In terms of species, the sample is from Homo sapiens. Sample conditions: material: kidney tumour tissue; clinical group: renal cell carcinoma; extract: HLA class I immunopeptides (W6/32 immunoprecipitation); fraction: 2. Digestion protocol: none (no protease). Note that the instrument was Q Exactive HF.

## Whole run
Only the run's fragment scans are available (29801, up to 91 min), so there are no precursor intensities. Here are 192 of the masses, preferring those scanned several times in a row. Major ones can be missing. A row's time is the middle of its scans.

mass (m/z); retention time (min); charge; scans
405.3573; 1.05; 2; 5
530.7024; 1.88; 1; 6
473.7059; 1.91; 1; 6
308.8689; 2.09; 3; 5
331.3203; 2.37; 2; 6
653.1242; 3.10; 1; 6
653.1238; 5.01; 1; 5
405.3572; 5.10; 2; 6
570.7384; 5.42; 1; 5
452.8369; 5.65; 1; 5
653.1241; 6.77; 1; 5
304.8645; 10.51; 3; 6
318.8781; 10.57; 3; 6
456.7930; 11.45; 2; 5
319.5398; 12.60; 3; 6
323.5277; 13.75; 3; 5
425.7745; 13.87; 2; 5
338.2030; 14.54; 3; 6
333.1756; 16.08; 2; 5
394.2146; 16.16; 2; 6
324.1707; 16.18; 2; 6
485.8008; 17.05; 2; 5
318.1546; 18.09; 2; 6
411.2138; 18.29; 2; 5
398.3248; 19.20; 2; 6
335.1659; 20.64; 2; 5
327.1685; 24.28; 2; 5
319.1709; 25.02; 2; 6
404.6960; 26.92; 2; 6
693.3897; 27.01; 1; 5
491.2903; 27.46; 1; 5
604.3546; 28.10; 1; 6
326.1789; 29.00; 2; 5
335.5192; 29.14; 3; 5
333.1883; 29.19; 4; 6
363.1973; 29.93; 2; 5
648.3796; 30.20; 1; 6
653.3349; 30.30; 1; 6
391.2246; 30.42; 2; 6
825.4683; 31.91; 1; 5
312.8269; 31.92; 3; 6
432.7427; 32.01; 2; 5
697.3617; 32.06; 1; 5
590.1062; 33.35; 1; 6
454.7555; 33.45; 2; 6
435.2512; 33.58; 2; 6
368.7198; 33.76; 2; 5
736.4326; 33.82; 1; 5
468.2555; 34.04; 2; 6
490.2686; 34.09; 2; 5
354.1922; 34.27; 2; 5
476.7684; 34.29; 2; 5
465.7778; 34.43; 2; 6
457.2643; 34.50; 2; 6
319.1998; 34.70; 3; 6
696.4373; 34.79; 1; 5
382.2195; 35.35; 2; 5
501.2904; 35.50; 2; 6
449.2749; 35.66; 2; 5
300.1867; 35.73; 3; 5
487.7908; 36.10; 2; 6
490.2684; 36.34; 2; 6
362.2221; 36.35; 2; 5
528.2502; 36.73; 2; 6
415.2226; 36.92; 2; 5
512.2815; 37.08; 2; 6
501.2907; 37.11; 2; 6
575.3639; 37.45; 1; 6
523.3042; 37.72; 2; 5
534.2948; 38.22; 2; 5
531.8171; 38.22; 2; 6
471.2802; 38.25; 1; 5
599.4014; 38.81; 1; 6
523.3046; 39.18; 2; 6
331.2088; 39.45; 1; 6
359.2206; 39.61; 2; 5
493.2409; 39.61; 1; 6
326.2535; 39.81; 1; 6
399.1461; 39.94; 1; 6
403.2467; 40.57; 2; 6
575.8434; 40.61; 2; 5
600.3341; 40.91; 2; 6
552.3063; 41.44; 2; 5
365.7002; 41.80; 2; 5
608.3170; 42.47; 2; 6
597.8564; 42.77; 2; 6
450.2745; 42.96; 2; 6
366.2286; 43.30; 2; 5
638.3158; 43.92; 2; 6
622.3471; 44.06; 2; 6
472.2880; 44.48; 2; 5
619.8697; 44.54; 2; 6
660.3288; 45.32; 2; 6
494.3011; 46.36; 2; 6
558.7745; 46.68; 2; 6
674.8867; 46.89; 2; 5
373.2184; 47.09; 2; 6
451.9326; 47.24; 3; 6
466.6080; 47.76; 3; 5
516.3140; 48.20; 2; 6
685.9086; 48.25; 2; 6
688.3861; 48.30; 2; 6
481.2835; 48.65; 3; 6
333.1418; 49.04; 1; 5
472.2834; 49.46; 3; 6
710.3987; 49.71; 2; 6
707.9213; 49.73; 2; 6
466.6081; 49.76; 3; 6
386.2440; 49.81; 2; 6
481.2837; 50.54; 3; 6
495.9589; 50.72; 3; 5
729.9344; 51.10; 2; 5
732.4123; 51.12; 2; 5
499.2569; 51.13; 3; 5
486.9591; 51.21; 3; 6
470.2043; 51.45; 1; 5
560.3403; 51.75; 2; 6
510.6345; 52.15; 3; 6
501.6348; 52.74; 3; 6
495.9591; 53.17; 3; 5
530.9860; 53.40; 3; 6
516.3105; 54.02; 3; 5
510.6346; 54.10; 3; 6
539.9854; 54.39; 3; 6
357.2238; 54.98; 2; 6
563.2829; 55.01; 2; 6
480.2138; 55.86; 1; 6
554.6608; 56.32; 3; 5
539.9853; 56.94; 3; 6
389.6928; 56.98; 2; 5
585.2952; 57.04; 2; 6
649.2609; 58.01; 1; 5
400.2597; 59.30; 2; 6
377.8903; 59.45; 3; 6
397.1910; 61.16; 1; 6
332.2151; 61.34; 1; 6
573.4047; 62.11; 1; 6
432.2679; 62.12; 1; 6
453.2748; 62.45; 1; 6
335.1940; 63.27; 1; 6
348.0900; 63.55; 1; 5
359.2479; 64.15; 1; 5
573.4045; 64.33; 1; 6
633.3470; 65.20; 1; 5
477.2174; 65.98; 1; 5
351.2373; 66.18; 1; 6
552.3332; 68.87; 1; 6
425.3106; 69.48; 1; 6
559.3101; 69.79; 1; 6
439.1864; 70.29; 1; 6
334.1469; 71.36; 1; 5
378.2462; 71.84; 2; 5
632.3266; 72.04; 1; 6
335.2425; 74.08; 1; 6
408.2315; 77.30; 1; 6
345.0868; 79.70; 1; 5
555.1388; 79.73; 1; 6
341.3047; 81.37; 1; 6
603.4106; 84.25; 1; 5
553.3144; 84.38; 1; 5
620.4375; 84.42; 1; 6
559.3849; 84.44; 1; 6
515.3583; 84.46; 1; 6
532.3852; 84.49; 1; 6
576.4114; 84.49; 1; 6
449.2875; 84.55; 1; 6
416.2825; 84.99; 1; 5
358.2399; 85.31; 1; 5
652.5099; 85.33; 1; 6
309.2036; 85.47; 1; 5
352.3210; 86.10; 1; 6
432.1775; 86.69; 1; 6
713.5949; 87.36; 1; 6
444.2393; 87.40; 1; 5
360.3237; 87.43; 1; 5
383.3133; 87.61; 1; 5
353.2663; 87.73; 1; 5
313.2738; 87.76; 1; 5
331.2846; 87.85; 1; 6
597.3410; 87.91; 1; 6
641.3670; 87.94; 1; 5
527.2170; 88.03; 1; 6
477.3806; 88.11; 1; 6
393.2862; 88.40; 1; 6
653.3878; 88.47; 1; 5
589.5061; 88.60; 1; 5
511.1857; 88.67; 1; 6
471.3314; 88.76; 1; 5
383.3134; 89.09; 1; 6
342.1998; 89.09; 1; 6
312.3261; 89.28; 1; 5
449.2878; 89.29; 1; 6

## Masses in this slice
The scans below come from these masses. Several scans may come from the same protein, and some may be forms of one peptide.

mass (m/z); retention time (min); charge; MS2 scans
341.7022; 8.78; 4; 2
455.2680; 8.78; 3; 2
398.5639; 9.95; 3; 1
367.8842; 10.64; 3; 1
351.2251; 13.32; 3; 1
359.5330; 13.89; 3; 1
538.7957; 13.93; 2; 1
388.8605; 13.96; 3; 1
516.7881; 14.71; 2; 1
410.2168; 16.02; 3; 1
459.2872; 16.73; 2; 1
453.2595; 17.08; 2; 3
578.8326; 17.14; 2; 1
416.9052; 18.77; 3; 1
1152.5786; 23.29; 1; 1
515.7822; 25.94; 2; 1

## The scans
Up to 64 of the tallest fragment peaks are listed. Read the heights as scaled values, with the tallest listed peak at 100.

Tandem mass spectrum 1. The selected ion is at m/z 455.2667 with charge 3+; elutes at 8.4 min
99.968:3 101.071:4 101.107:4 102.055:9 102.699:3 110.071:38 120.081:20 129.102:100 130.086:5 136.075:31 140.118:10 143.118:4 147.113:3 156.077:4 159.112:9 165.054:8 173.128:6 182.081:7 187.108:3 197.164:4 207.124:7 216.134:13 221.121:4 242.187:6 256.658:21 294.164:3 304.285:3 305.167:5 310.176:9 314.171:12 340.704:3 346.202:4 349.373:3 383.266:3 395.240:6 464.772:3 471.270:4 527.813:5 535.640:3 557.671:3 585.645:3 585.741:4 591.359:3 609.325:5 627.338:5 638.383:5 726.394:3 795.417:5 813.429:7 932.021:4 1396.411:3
What it could be:
  HRFVSVSKLKY: 99%
Protein: Protein YIF1A (YIF1A, O95070)
Peak annotations: 182.081 y1, 310.176 y2, 638.383 y5, 294.164 b2, 221.121 b3^2, 627.338 b5, 314.171 b5^2, 726.394 b6, 813.429 b7, 471.270 b8^2, 527.813 b9^2, 609.325 b5-H2O, 305.167 b5-H2O^2, 795.417 b7-H2O, 101.107 imm K, 110.071 imm H, 120.081 imm F, 136.075 imm Y

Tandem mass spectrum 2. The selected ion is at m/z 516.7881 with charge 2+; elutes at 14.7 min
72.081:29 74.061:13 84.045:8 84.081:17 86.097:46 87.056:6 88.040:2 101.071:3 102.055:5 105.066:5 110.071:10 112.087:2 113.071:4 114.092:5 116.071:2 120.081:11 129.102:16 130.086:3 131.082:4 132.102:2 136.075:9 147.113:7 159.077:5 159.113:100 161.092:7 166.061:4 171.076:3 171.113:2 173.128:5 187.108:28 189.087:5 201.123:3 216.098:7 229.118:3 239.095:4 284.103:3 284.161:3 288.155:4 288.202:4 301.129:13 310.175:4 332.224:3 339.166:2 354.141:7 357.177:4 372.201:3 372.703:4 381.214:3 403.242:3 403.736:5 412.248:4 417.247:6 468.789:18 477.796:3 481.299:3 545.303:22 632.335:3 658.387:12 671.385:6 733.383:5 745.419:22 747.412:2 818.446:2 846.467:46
What it could be:
  SVTSIQERI: 99%
Protein: Kinesin-like protein KIF1B (KIF1B, O60333)
Peak annotations: 132.102 y1, 288.202 y2, 417.247 y3, 545.303 y4, 658.387 y5, 745.419 y6, 846.467 y7, 187.108 b2, 288.155 b3, 114.092 y1-H2O, 357.177 b4-H2O, 159.113 a2, 161.092 internal-TS-CO, 171.076 internal-TS-H2O, 173.128 internal-VT-CO, 189.087 internal-TS, 201.123 internal-VT, 72.081 imm V, 74.061 imm T, 84.045 imm E-H2O, 86.097 imm L/I, 101.071 imm Q, 102.055 imm E, 112.087 imm R-NH3

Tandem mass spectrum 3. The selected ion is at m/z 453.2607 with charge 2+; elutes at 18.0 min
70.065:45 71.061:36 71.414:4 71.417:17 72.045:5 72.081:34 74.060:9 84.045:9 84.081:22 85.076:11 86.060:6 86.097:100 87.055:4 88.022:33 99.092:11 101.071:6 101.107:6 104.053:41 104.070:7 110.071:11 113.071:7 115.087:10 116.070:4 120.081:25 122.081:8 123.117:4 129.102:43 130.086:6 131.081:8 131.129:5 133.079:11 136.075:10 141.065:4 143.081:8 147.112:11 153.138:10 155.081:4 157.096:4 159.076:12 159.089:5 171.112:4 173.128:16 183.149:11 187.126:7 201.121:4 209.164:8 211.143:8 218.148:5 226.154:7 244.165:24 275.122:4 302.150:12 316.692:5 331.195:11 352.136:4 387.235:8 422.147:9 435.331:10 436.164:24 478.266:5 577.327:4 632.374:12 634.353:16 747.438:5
What it could be:
  GTLGVFSPK: 90%
Protein: Kinesin-like protein KIF1B (KIF1B, O60333) (or a close relative)
Peak annotations: 147.112 y1, 244.165 y2, 331.195 y3, 478.266 y4, 577.327 y5, 634.353 y6, 747.438 y7, 159.076 b2, 129.102 y1-H2O, 130.086 y1-NH3, 226.154 y2-H2O, 141.065 b2-H2O, 131.081 a2, 70.065 imm P, 72.081 imm V, 74.060 imm T, 84.081 imm K-NH3, 86.097 imm L/I, 101.107 imm K, 120.081 imm F

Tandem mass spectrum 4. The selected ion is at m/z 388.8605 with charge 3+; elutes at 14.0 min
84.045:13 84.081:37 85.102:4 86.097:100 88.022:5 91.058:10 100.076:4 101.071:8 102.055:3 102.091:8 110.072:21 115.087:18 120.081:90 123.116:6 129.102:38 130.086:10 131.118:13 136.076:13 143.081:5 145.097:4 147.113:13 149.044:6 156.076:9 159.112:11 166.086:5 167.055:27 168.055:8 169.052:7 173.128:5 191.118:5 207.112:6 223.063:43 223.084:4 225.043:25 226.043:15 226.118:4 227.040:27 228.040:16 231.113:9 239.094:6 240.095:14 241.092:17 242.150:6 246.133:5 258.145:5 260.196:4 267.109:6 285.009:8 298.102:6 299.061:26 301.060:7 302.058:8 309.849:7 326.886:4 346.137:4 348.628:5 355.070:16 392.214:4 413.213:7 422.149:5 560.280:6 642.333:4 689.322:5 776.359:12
What it could be:
  LQFSEFHEK: 99%
Protein: Dual E2 ubiquitin-conjugating enzyme/E3 ubiquitin-protein ligase BIRC6 (BIRC6, Q9NR09)
Peak annotations: 147.113 y1, 413.213 y3, 207.112 y3^2, 560.280 y4, 689.322 y5, 776.359 y6, 242.150 b2, 129.102 y1-H2O, 130.086 y1-NH3, 258.145 y2-H2O, 84.045 imm E-H2O, 84.081 imm K-NH3, 86.097 imm L/I, 101.071 imm Q, 102.055 imm E, 110.072 imm H, 120.081 imm F

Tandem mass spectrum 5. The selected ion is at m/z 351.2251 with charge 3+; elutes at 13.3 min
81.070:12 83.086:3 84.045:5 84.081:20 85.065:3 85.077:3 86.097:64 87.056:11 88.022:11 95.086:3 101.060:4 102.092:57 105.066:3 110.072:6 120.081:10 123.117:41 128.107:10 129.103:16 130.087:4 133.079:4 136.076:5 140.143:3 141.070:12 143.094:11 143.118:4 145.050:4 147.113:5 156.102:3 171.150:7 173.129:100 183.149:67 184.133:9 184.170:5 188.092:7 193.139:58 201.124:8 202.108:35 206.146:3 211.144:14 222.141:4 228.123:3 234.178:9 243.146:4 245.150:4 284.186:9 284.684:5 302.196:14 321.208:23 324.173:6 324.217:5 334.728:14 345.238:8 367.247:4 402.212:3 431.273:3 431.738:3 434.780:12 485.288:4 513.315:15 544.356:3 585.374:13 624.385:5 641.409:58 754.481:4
What it could be:
  SIPLPIRQK: 99%
Protein: Netrin receptor UNC5C (UNC5C, O95185)
Peak annotations: 147.113 y1, 431.273 y3, 544.356 y4, 641.409 y5, 321.208 y5^2, 201.124 b2, 129.103 y1-H2O, 130.087 y1-NH3, 624.385 y5-NH3, 173.129 a2, 367.247 internal-PIR, 84.045 imm Q-NH3, 84.081 imm K-NH3, 86.097 imm L/I

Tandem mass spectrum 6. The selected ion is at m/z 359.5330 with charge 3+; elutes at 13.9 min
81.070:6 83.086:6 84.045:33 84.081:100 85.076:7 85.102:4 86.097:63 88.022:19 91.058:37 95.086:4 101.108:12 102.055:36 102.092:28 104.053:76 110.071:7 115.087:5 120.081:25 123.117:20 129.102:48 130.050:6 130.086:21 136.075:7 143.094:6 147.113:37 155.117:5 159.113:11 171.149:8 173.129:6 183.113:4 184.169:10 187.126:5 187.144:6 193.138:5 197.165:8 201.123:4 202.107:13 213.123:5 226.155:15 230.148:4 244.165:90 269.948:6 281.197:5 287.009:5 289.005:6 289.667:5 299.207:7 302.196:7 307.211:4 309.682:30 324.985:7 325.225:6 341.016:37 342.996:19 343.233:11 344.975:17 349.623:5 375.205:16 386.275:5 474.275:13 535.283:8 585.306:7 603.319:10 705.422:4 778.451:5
What it could be:
  KTLMEVMPK: 99%
Protein: Cytoplasmic FMR1-interacting protein 1 (CYFIP1, Q7L576)
Peak annotations: 147.113 y1, 244.165 y2, 375.205 y3, 230.148 b2, 343.233 b3, 474.275 b4, 603.319 b5, 129.102 y1-H2O, 130.086 y1-NH3, 226.155 y2-H2O, 213.123 b2-NH3, 325.225 b3-H2O, 585.306 b5-H2O, 101.108 a1, 84.045 imm E-H2O, 84.081 imm K-NH3, 86.097 imm L/I, 102.055 imm E, 104.053 imm M

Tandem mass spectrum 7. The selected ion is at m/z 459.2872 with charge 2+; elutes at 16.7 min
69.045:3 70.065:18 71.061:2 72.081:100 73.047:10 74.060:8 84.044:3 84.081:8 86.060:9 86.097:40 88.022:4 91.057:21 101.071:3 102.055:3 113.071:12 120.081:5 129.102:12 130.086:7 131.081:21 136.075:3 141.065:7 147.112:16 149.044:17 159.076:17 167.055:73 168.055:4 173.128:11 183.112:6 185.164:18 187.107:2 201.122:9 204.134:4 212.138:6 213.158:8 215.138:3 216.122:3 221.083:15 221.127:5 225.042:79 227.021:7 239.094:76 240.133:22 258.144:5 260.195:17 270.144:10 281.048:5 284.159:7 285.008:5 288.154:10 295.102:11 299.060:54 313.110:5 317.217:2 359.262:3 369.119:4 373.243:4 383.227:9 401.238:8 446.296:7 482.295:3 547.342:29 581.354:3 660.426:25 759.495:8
What it could be:
  GTVITSVIK: 99%
Protein: ETS-related transcription factor Elf-1 (ELF1, P32519)
Peak annotations: 147.112 y1, 260.195 y2, 359.262 y3, 446.296 y4, 547.342 y5, 660.426 y6, 759.495 y7, 159.076 b2, 258.144 b3, 129.102 y1-H2O, 130.086 y1-NH3, 215.138 y4-NH3^2, 141.065 b2-H2O, 240.133 b3-H2O, 131.081 a2, 270.144 internal-TSV-H2O, 288.154 internal-TSV, 401.238 internal-VITS, 72.081 imm V, 74.060 imm T, 84.081 imm K-NH3, 86.097 imm L/I

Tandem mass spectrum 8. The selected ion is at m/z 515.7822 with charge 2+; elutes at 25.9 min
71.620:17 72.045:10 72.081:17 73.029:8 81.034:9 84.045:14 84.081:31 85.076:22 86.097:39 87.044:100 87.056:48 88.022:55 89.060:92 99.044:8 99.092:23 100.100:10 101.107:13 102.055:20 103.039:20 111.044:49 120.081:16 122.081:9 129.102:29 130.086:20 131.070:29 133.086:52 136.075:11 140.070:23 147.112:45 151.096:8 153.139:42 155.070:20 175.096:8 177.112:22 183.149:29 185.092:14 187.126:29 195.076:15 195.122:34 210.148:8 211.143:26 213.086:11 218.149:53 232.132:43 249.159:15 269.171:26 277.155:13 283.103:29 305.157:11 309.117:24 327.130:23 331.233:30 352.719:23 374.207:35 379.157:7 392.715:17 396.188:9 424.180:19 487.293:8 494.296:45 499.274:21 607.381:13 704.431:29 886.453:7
What it could be:
  (-17.03)-QTNPLYLAK: 99%
Protein: Ras GTPase-activating-like protein IQGAP2 (IQGAP2, Q13576)
Peak annotations: 147.112 y1, 218.149 y2, 331.233 y3, 494.296 y4, 607.381 y5, 704.431 y6, 352.719 y6^2, 213.086 b2, 327.130 b3, 424.180 b4, 129.102 y1-H2O, 130.086 y1-NH3, 195.076 b2-H2O, 309.117 b3-H2O, 84.045 a1, 185.092 a2, 396.188 a4, 374.207 internal-PLY, 487.293 internal-PLYL, 84.081 imm K-NH3, 86.097 imm L/I, 87.056 imm N, 101.107 imm K, 136.075 imm Y

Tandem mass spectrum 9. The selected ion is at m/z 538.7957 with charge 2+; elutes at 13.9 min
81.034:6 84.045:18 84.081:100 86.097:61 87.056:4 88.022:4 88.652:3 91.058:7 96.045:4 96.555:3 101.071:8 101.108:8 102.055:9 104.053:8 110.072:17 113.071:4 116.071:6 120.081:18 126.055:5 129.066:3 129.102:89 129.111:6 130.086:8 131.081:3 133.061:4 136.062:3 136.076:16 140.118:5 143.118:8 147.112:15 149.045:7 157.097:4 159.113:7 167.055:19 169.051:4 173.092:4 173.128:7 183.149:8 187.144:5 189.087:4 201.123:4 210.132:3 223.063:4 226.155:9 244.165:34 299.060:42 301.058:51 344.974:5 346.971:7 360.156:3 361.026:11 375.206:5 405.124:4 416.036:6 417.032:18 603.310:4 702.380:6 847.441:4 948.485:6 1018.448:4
The same neutral mass as scan 6, at another charge and at about the same time. Recurring here: that scan's b5, y1, y2 and y3.
What it could be:
  KTLMEVMPK: 99%
Protein: Cytoplasmic FMR1-interacting protein 1 (CYFIP1, Q7L576)
Peak annotations: 147.112 y1, 244.165 y2, 375.206 y3, 847.441 y7, 948.485 y8, 603.310 b5, 702.380 b6, 129.102 y1-H2O, 130.086 y1-NH3, 226.155 y2-H2O, 101.108 a1, 360.156 internal-MEV, 84.045 imm E-H2O, 84.081 imm K-NH3, 86.097 imm L/I, 102.055 imm E, 104.053 imm M

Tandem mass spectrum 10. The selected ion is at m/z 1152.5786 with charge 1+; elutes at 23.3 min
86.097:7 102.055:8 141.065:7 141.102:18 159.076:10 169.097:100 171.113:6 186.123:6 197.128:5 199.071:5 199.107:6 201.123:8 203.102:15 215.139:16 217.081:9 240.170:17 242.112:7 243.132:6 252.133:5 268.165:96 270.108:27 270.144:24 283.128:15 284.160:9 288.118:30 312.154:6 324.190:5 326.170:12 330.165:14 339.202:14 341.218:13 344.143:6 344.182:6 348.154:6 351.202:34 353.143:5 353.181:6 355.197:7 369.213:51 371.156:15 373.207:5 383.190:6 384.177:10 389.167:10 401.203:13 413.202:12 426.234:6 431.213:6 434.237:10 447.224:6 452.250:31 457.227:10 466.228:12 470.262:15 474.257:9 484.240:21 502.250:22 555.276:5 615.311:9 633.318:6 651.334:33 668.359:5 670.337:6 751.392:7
What it could be:
  ASELTPAVTTY: 99%
Protein: Immunoglobulin G-binding protein G (spg, P06654, Streptococcus sp.), a common contaminant
Peak annotations: 283.128 y2, 384.177 y3, 651.334 y6, 159.076 b2, 288.118 b3, 401.203 b4, 502.250 b5, 670.337 b7, 633.318 y6-H2O, 484.240 b5-H2O, 751.392 b8-H2O, 373.207 a4, 474.257 a5, 86.097 imm L/I, 102.055 imm E

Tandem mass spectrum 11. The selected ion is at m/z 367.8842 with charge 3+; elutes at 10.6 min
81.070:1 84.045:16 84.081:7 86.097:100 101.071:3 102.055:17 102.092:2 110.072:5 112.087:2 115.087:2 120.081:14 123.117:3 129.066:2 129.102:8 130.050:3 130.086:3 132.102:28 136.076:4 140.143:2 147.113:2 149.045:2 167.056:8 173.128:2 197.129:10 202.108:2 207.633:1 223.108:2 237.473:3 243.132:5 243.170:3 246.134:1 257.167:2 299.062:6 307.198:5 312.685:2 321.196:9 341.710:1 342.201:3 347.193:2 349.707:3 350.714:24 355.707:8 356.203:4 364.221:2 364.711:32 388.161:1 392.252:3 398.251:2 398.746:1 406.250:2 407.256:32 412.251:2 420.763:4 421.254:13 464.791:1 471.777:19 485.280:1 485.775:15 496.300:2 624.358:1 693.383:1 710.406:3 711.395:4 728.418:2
What it could be:
  RRTVQSLEI: 99%
Protein: Keratin, type I cytoskeletal 18 (KRT18, P05783) (or a close relative)
Peak annotations: 132.102 y1, 207.633 b3^2, 257.167 b4^2, 321.196 b5^2, 728.418 b6, 364.711 b6^2, 421.254 b7^2, 485.775 b8^2, 243.132 y2-H2O, 496.300 b4-NH3, 624.358 b5-NH3, 312.685 b5-NH3^2, 710.406 b6-H2O, 711.395 b6-NH3, 355.707 b6-H2O^2, 412.251 b7-H2O^2, 485.280 internal-RTVQ, 84.045 imm E-H2O, 86.097 imm L/I, 101.071 imm Q, 102.055 imm E, 112.087 imm R-NH3

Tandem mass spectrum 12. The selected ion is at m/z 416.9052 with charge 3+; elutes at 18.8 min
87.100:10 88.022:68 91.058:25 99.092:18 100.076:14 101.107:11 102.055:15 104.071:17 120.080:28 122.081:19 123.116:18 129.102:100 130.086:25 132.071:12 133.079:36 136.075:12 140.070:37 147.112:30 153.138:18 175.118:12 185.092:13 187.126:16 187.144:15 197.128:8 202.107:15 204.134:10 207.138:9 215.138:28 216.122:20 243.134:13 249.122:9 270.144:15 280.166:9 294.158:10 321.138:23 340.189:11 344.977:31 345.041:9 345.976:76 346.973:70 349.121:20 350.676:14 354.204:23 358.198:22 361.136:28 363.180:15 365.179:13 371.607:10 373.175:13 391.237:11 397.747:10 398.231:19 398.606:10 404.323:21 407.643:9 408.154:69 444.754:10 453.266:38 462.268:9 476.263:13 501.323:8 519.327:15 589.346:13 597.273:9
What it could be:
  (-17.03)-QTIEFKKMLK: 90%
Protein: Protein FAM220A (FAM220A, Q7Z4H9)
Peak annotations: 147.112 y1, 391.237 y3, 519.327 y4, 397.747 y6^2, 462.268 y7^2, 129.102 y1-H2O, 130.086 y1-NH3, 453.266 y7-H2O^2, 185.092 a2, 101.107 imm K, 102.055 imm E, 120.080 imm F

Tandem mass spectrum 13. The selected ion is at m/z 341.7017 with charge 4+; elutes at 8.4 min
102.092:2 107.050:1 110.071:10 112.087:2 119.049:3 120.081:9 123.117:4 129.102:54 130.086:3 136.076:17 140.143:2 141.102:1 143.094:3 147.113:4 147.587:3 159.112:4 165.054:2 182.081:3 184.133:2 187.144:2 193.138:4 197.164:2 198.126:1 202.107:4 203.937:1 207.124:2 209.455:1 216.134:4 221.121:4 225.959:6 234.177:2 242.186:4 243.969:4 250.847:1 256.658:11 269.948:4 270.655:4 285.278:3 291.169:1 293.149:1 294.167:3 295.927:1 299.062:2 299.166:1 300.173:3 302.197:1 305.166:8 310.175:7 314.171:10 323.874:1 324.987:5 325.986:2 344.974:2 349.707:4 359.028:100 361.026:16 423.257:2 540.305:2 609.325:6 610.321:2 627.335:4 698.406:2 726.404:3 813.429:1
The same neutral mass as scan 1, at another charge and at about the same time. The peaks in common include scan 1's b2, b3^2, b5, b5^2, b6, b7, y1 and y2.
What it could be:
  HRFVSVSKLKY: 99%
Protein: Protein YIF1A (YIF1A, O95070)
Peak annotations: 182.081 y1, 310.175 y2, 423.257 y3, 294.167 b2, 147.587 b2^2, 221.121 b3^2, 540.305 b4, 270.655 b4^2, 627.335 b5, 314.171 b5^2, 726.404 b6, 813.429 b7, 293.149 y2-NH3, 609.325 b5-H2O, 305.166 b5-H2O^2, 698.406 a6, 110.071 imm H, 112.087 imm R-NH3, 120.081 imm F, 136.076 imm Y

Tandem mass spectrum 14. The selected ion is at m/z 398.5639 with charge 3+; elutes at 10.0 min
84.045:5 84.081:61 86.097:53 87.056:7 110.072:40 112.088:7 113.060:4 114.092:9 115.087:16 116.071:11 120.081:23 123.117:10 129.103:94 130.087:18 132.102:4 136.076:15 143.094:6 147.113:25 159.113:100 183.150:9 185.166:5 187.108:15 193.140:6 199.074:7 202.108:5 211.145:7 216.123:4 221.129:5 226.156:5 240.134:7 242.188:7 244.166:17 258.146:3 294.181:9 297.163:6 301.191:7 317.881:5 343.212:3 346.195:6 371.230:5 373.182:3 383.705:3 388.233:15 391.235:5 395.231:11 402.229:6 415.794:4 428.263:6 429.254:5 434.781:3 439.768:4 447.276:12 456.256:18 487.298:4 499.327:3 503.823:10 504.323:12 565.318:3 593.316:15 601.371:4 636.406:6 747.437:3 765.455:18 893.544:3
What it could be:
  RGLEHPLFPK: 99%
Protein: SLIT-ROBO Rho GTPase-activating protein 2 (SRGAP2, O75044)
Peak annotations: 147.113 y1, 244.166 y2, 391.235 y3, 504.323 y4, 601.371 y5, 301.191 y5^2, 456.256 b4, 593.316 b5, 297.163 b5^2, 402.229 b7^2, 129.103 y1-H2O, 130.087 y1-NH3, 226.156 y2-H2O, 487.298 y4-NH3, 428.263 a4, 565.318 a5, 84.045 imm E-H2O, 84.081 imm K-NH3, 86.097 imm L/I, 110.072 imm H, 112.088 imm R-NH3, 120.081 imm F

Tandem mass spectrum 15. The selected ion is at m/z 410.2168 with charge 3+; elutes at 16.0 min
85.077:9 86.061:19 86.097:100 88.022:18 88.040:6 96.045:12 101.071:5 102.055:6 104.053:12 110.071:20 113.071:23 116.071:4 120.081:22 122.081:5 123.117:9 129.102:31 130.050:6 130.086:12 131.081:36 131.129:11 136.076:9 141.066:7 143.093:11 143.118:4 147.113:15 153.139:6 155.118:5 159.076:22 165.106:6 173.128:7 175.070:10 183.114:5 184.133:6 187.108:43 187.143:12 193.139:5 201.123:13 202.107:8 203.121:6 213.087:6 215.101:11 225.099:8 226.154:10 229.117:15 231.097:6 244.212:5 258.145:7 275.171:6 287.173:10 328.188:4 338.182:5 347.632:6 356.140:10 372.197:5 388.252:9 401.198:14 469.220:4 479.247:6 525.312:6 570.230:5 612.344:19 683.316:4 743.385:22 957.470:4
What it could be:
  GTLDVMSHIQK: 99%
Protein: GPI alpha-1,2-mannosyltransferase 3 (PIGB, Q92521)
Peak annotations: 147.113 y1, 275.171 y2, 388.252 y3, 525.312 y4, 612.344 y5, 743.385 y6, 372.197 y6^2, 957.470 y8, 479.247 y8^2, 159.076 b2, 129.102 y1-H2O, 130.086 y1-NH3, 258.145 y2-NH3, 141.066 b2-H2O, 131.081 a2, 328.188 internal-LDV, 338.182 internal-SHI, 356.140 internal-MSH, 469.220 internal-MSHI, 86.097 imm L/I, 88.040 imm D, 101.071 imm Q, 104.053 imm M, 110.071 imm H

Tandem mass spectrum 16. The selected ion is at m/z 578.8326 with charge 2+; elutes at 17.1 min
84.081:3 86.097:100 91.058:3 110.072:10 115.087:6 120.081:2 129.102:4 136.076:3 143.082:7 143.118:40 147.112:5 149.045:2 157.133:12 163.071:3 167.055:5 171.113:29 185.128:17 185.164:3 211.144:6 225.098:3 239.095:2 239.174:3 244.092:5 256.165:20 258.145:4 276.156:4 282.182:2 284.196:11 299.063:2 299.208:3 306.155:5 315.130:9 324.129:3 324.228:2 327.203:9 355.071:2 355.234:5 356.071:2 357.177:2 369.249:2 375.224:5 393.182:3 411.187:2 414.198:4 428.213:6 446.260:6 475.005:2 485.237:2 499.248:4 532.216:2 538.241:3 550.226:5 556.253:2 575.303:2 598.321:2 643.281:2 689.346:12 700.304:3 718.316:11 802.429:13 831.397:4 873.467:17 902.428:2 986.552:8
What it could be:
  AVIAINEAVEK: 99%
Protein: Ras GTPase-activating-like protein IQGAP2 (IQGAP2, Q13576)
Peak annotations: 147.112 y1, 276.156 y2, 375.224 y3, 446.260 y4, 575.303 y5, 689.346 y6, 802.429 y7, 873.467 y8, 986.552 y9, 171.113 b2, 284.196 b3, 355.234 b4, 129.102 y1-H2O, 258.145 y2-H2O, 143.118 a2, 157.133 internal-IA-CO, 185.128 internal-IA, 244.092 internal-NE, 315.130 internal-NEA, 357.177 internal-INE, 414.198 internal-NEAV, 428.213 internal-AINE, 84.081 imm K-NH3, 86.097 imm L/I

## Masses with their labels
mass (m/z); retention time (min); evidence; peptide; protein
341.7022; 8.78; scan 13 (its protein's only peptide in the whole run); HRFVSVSKLKY; YIF1A (rests on one peptide)
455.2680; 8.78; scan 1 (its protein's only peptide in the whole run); HRFVSVSKLKY; YIF1A (rests on one peptide)
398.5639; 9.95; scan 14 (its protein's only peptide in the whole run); RGLEHPLFPK; SRGAP2 (rests on one peptide)
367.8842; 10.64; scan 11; RRTVQSLEI; KRT18 (or a close relative)
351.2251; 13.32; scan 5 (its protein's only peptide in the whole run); SIPLPIRQK; UNC5C (rests on one peptide)
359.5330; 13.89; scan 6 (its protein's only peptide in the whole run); KTLMEVMPK; CYFIP1 (rests on one peptide)
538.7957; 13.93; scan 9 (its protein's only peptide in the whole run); KTLMEVMPK; CYFIP1 (rests on one peptide)
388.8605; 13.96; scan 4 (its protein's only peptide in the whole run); LQFSEFHEK; BIRC6 (rests on one peptide)
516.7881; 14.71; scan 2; SVTSIQERI; KIF1B
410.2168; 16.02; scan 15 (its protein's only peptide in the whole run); GTLDVMSHIQK; PIGB (rests on one peptide)
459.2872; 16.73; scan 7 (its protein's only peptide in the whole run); GTVITSVIK; ELF1 (rests on one peptide)
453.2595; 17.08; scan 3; GTLGVFSPK; KIF1B (or a close relative)
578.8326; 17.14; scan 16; AVIAINEAVEK; IQGAP2
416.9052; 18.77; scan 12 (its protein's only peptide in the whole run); (-17.03)-QTIEFKKMLK; FAM220A (rests on one peptide)
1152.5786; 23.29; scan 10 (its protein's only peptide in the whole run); ASELTPAVTTY; spg of Streptococcus sp., a contaminant (rests on one peptide)
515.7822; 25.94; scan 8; (-17.03)-QTNPLYLAK; IQGAP2

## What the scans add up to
- Scans 2 and 3: 2 peptides of Kinesin-like protein KIF1B (KIF1B, O60333). These scans cover residues 456-464 and 521-529 of its 1816 residues. 1 of the peptides could also come from a close relative.
- Scans 8 and 16: 2 peptides of Ras GTPase-activating-like protein IQGAP2 (IQGAP2, Q13576). These scans cover residues 217-227 and 893-901 of its 1575 residues.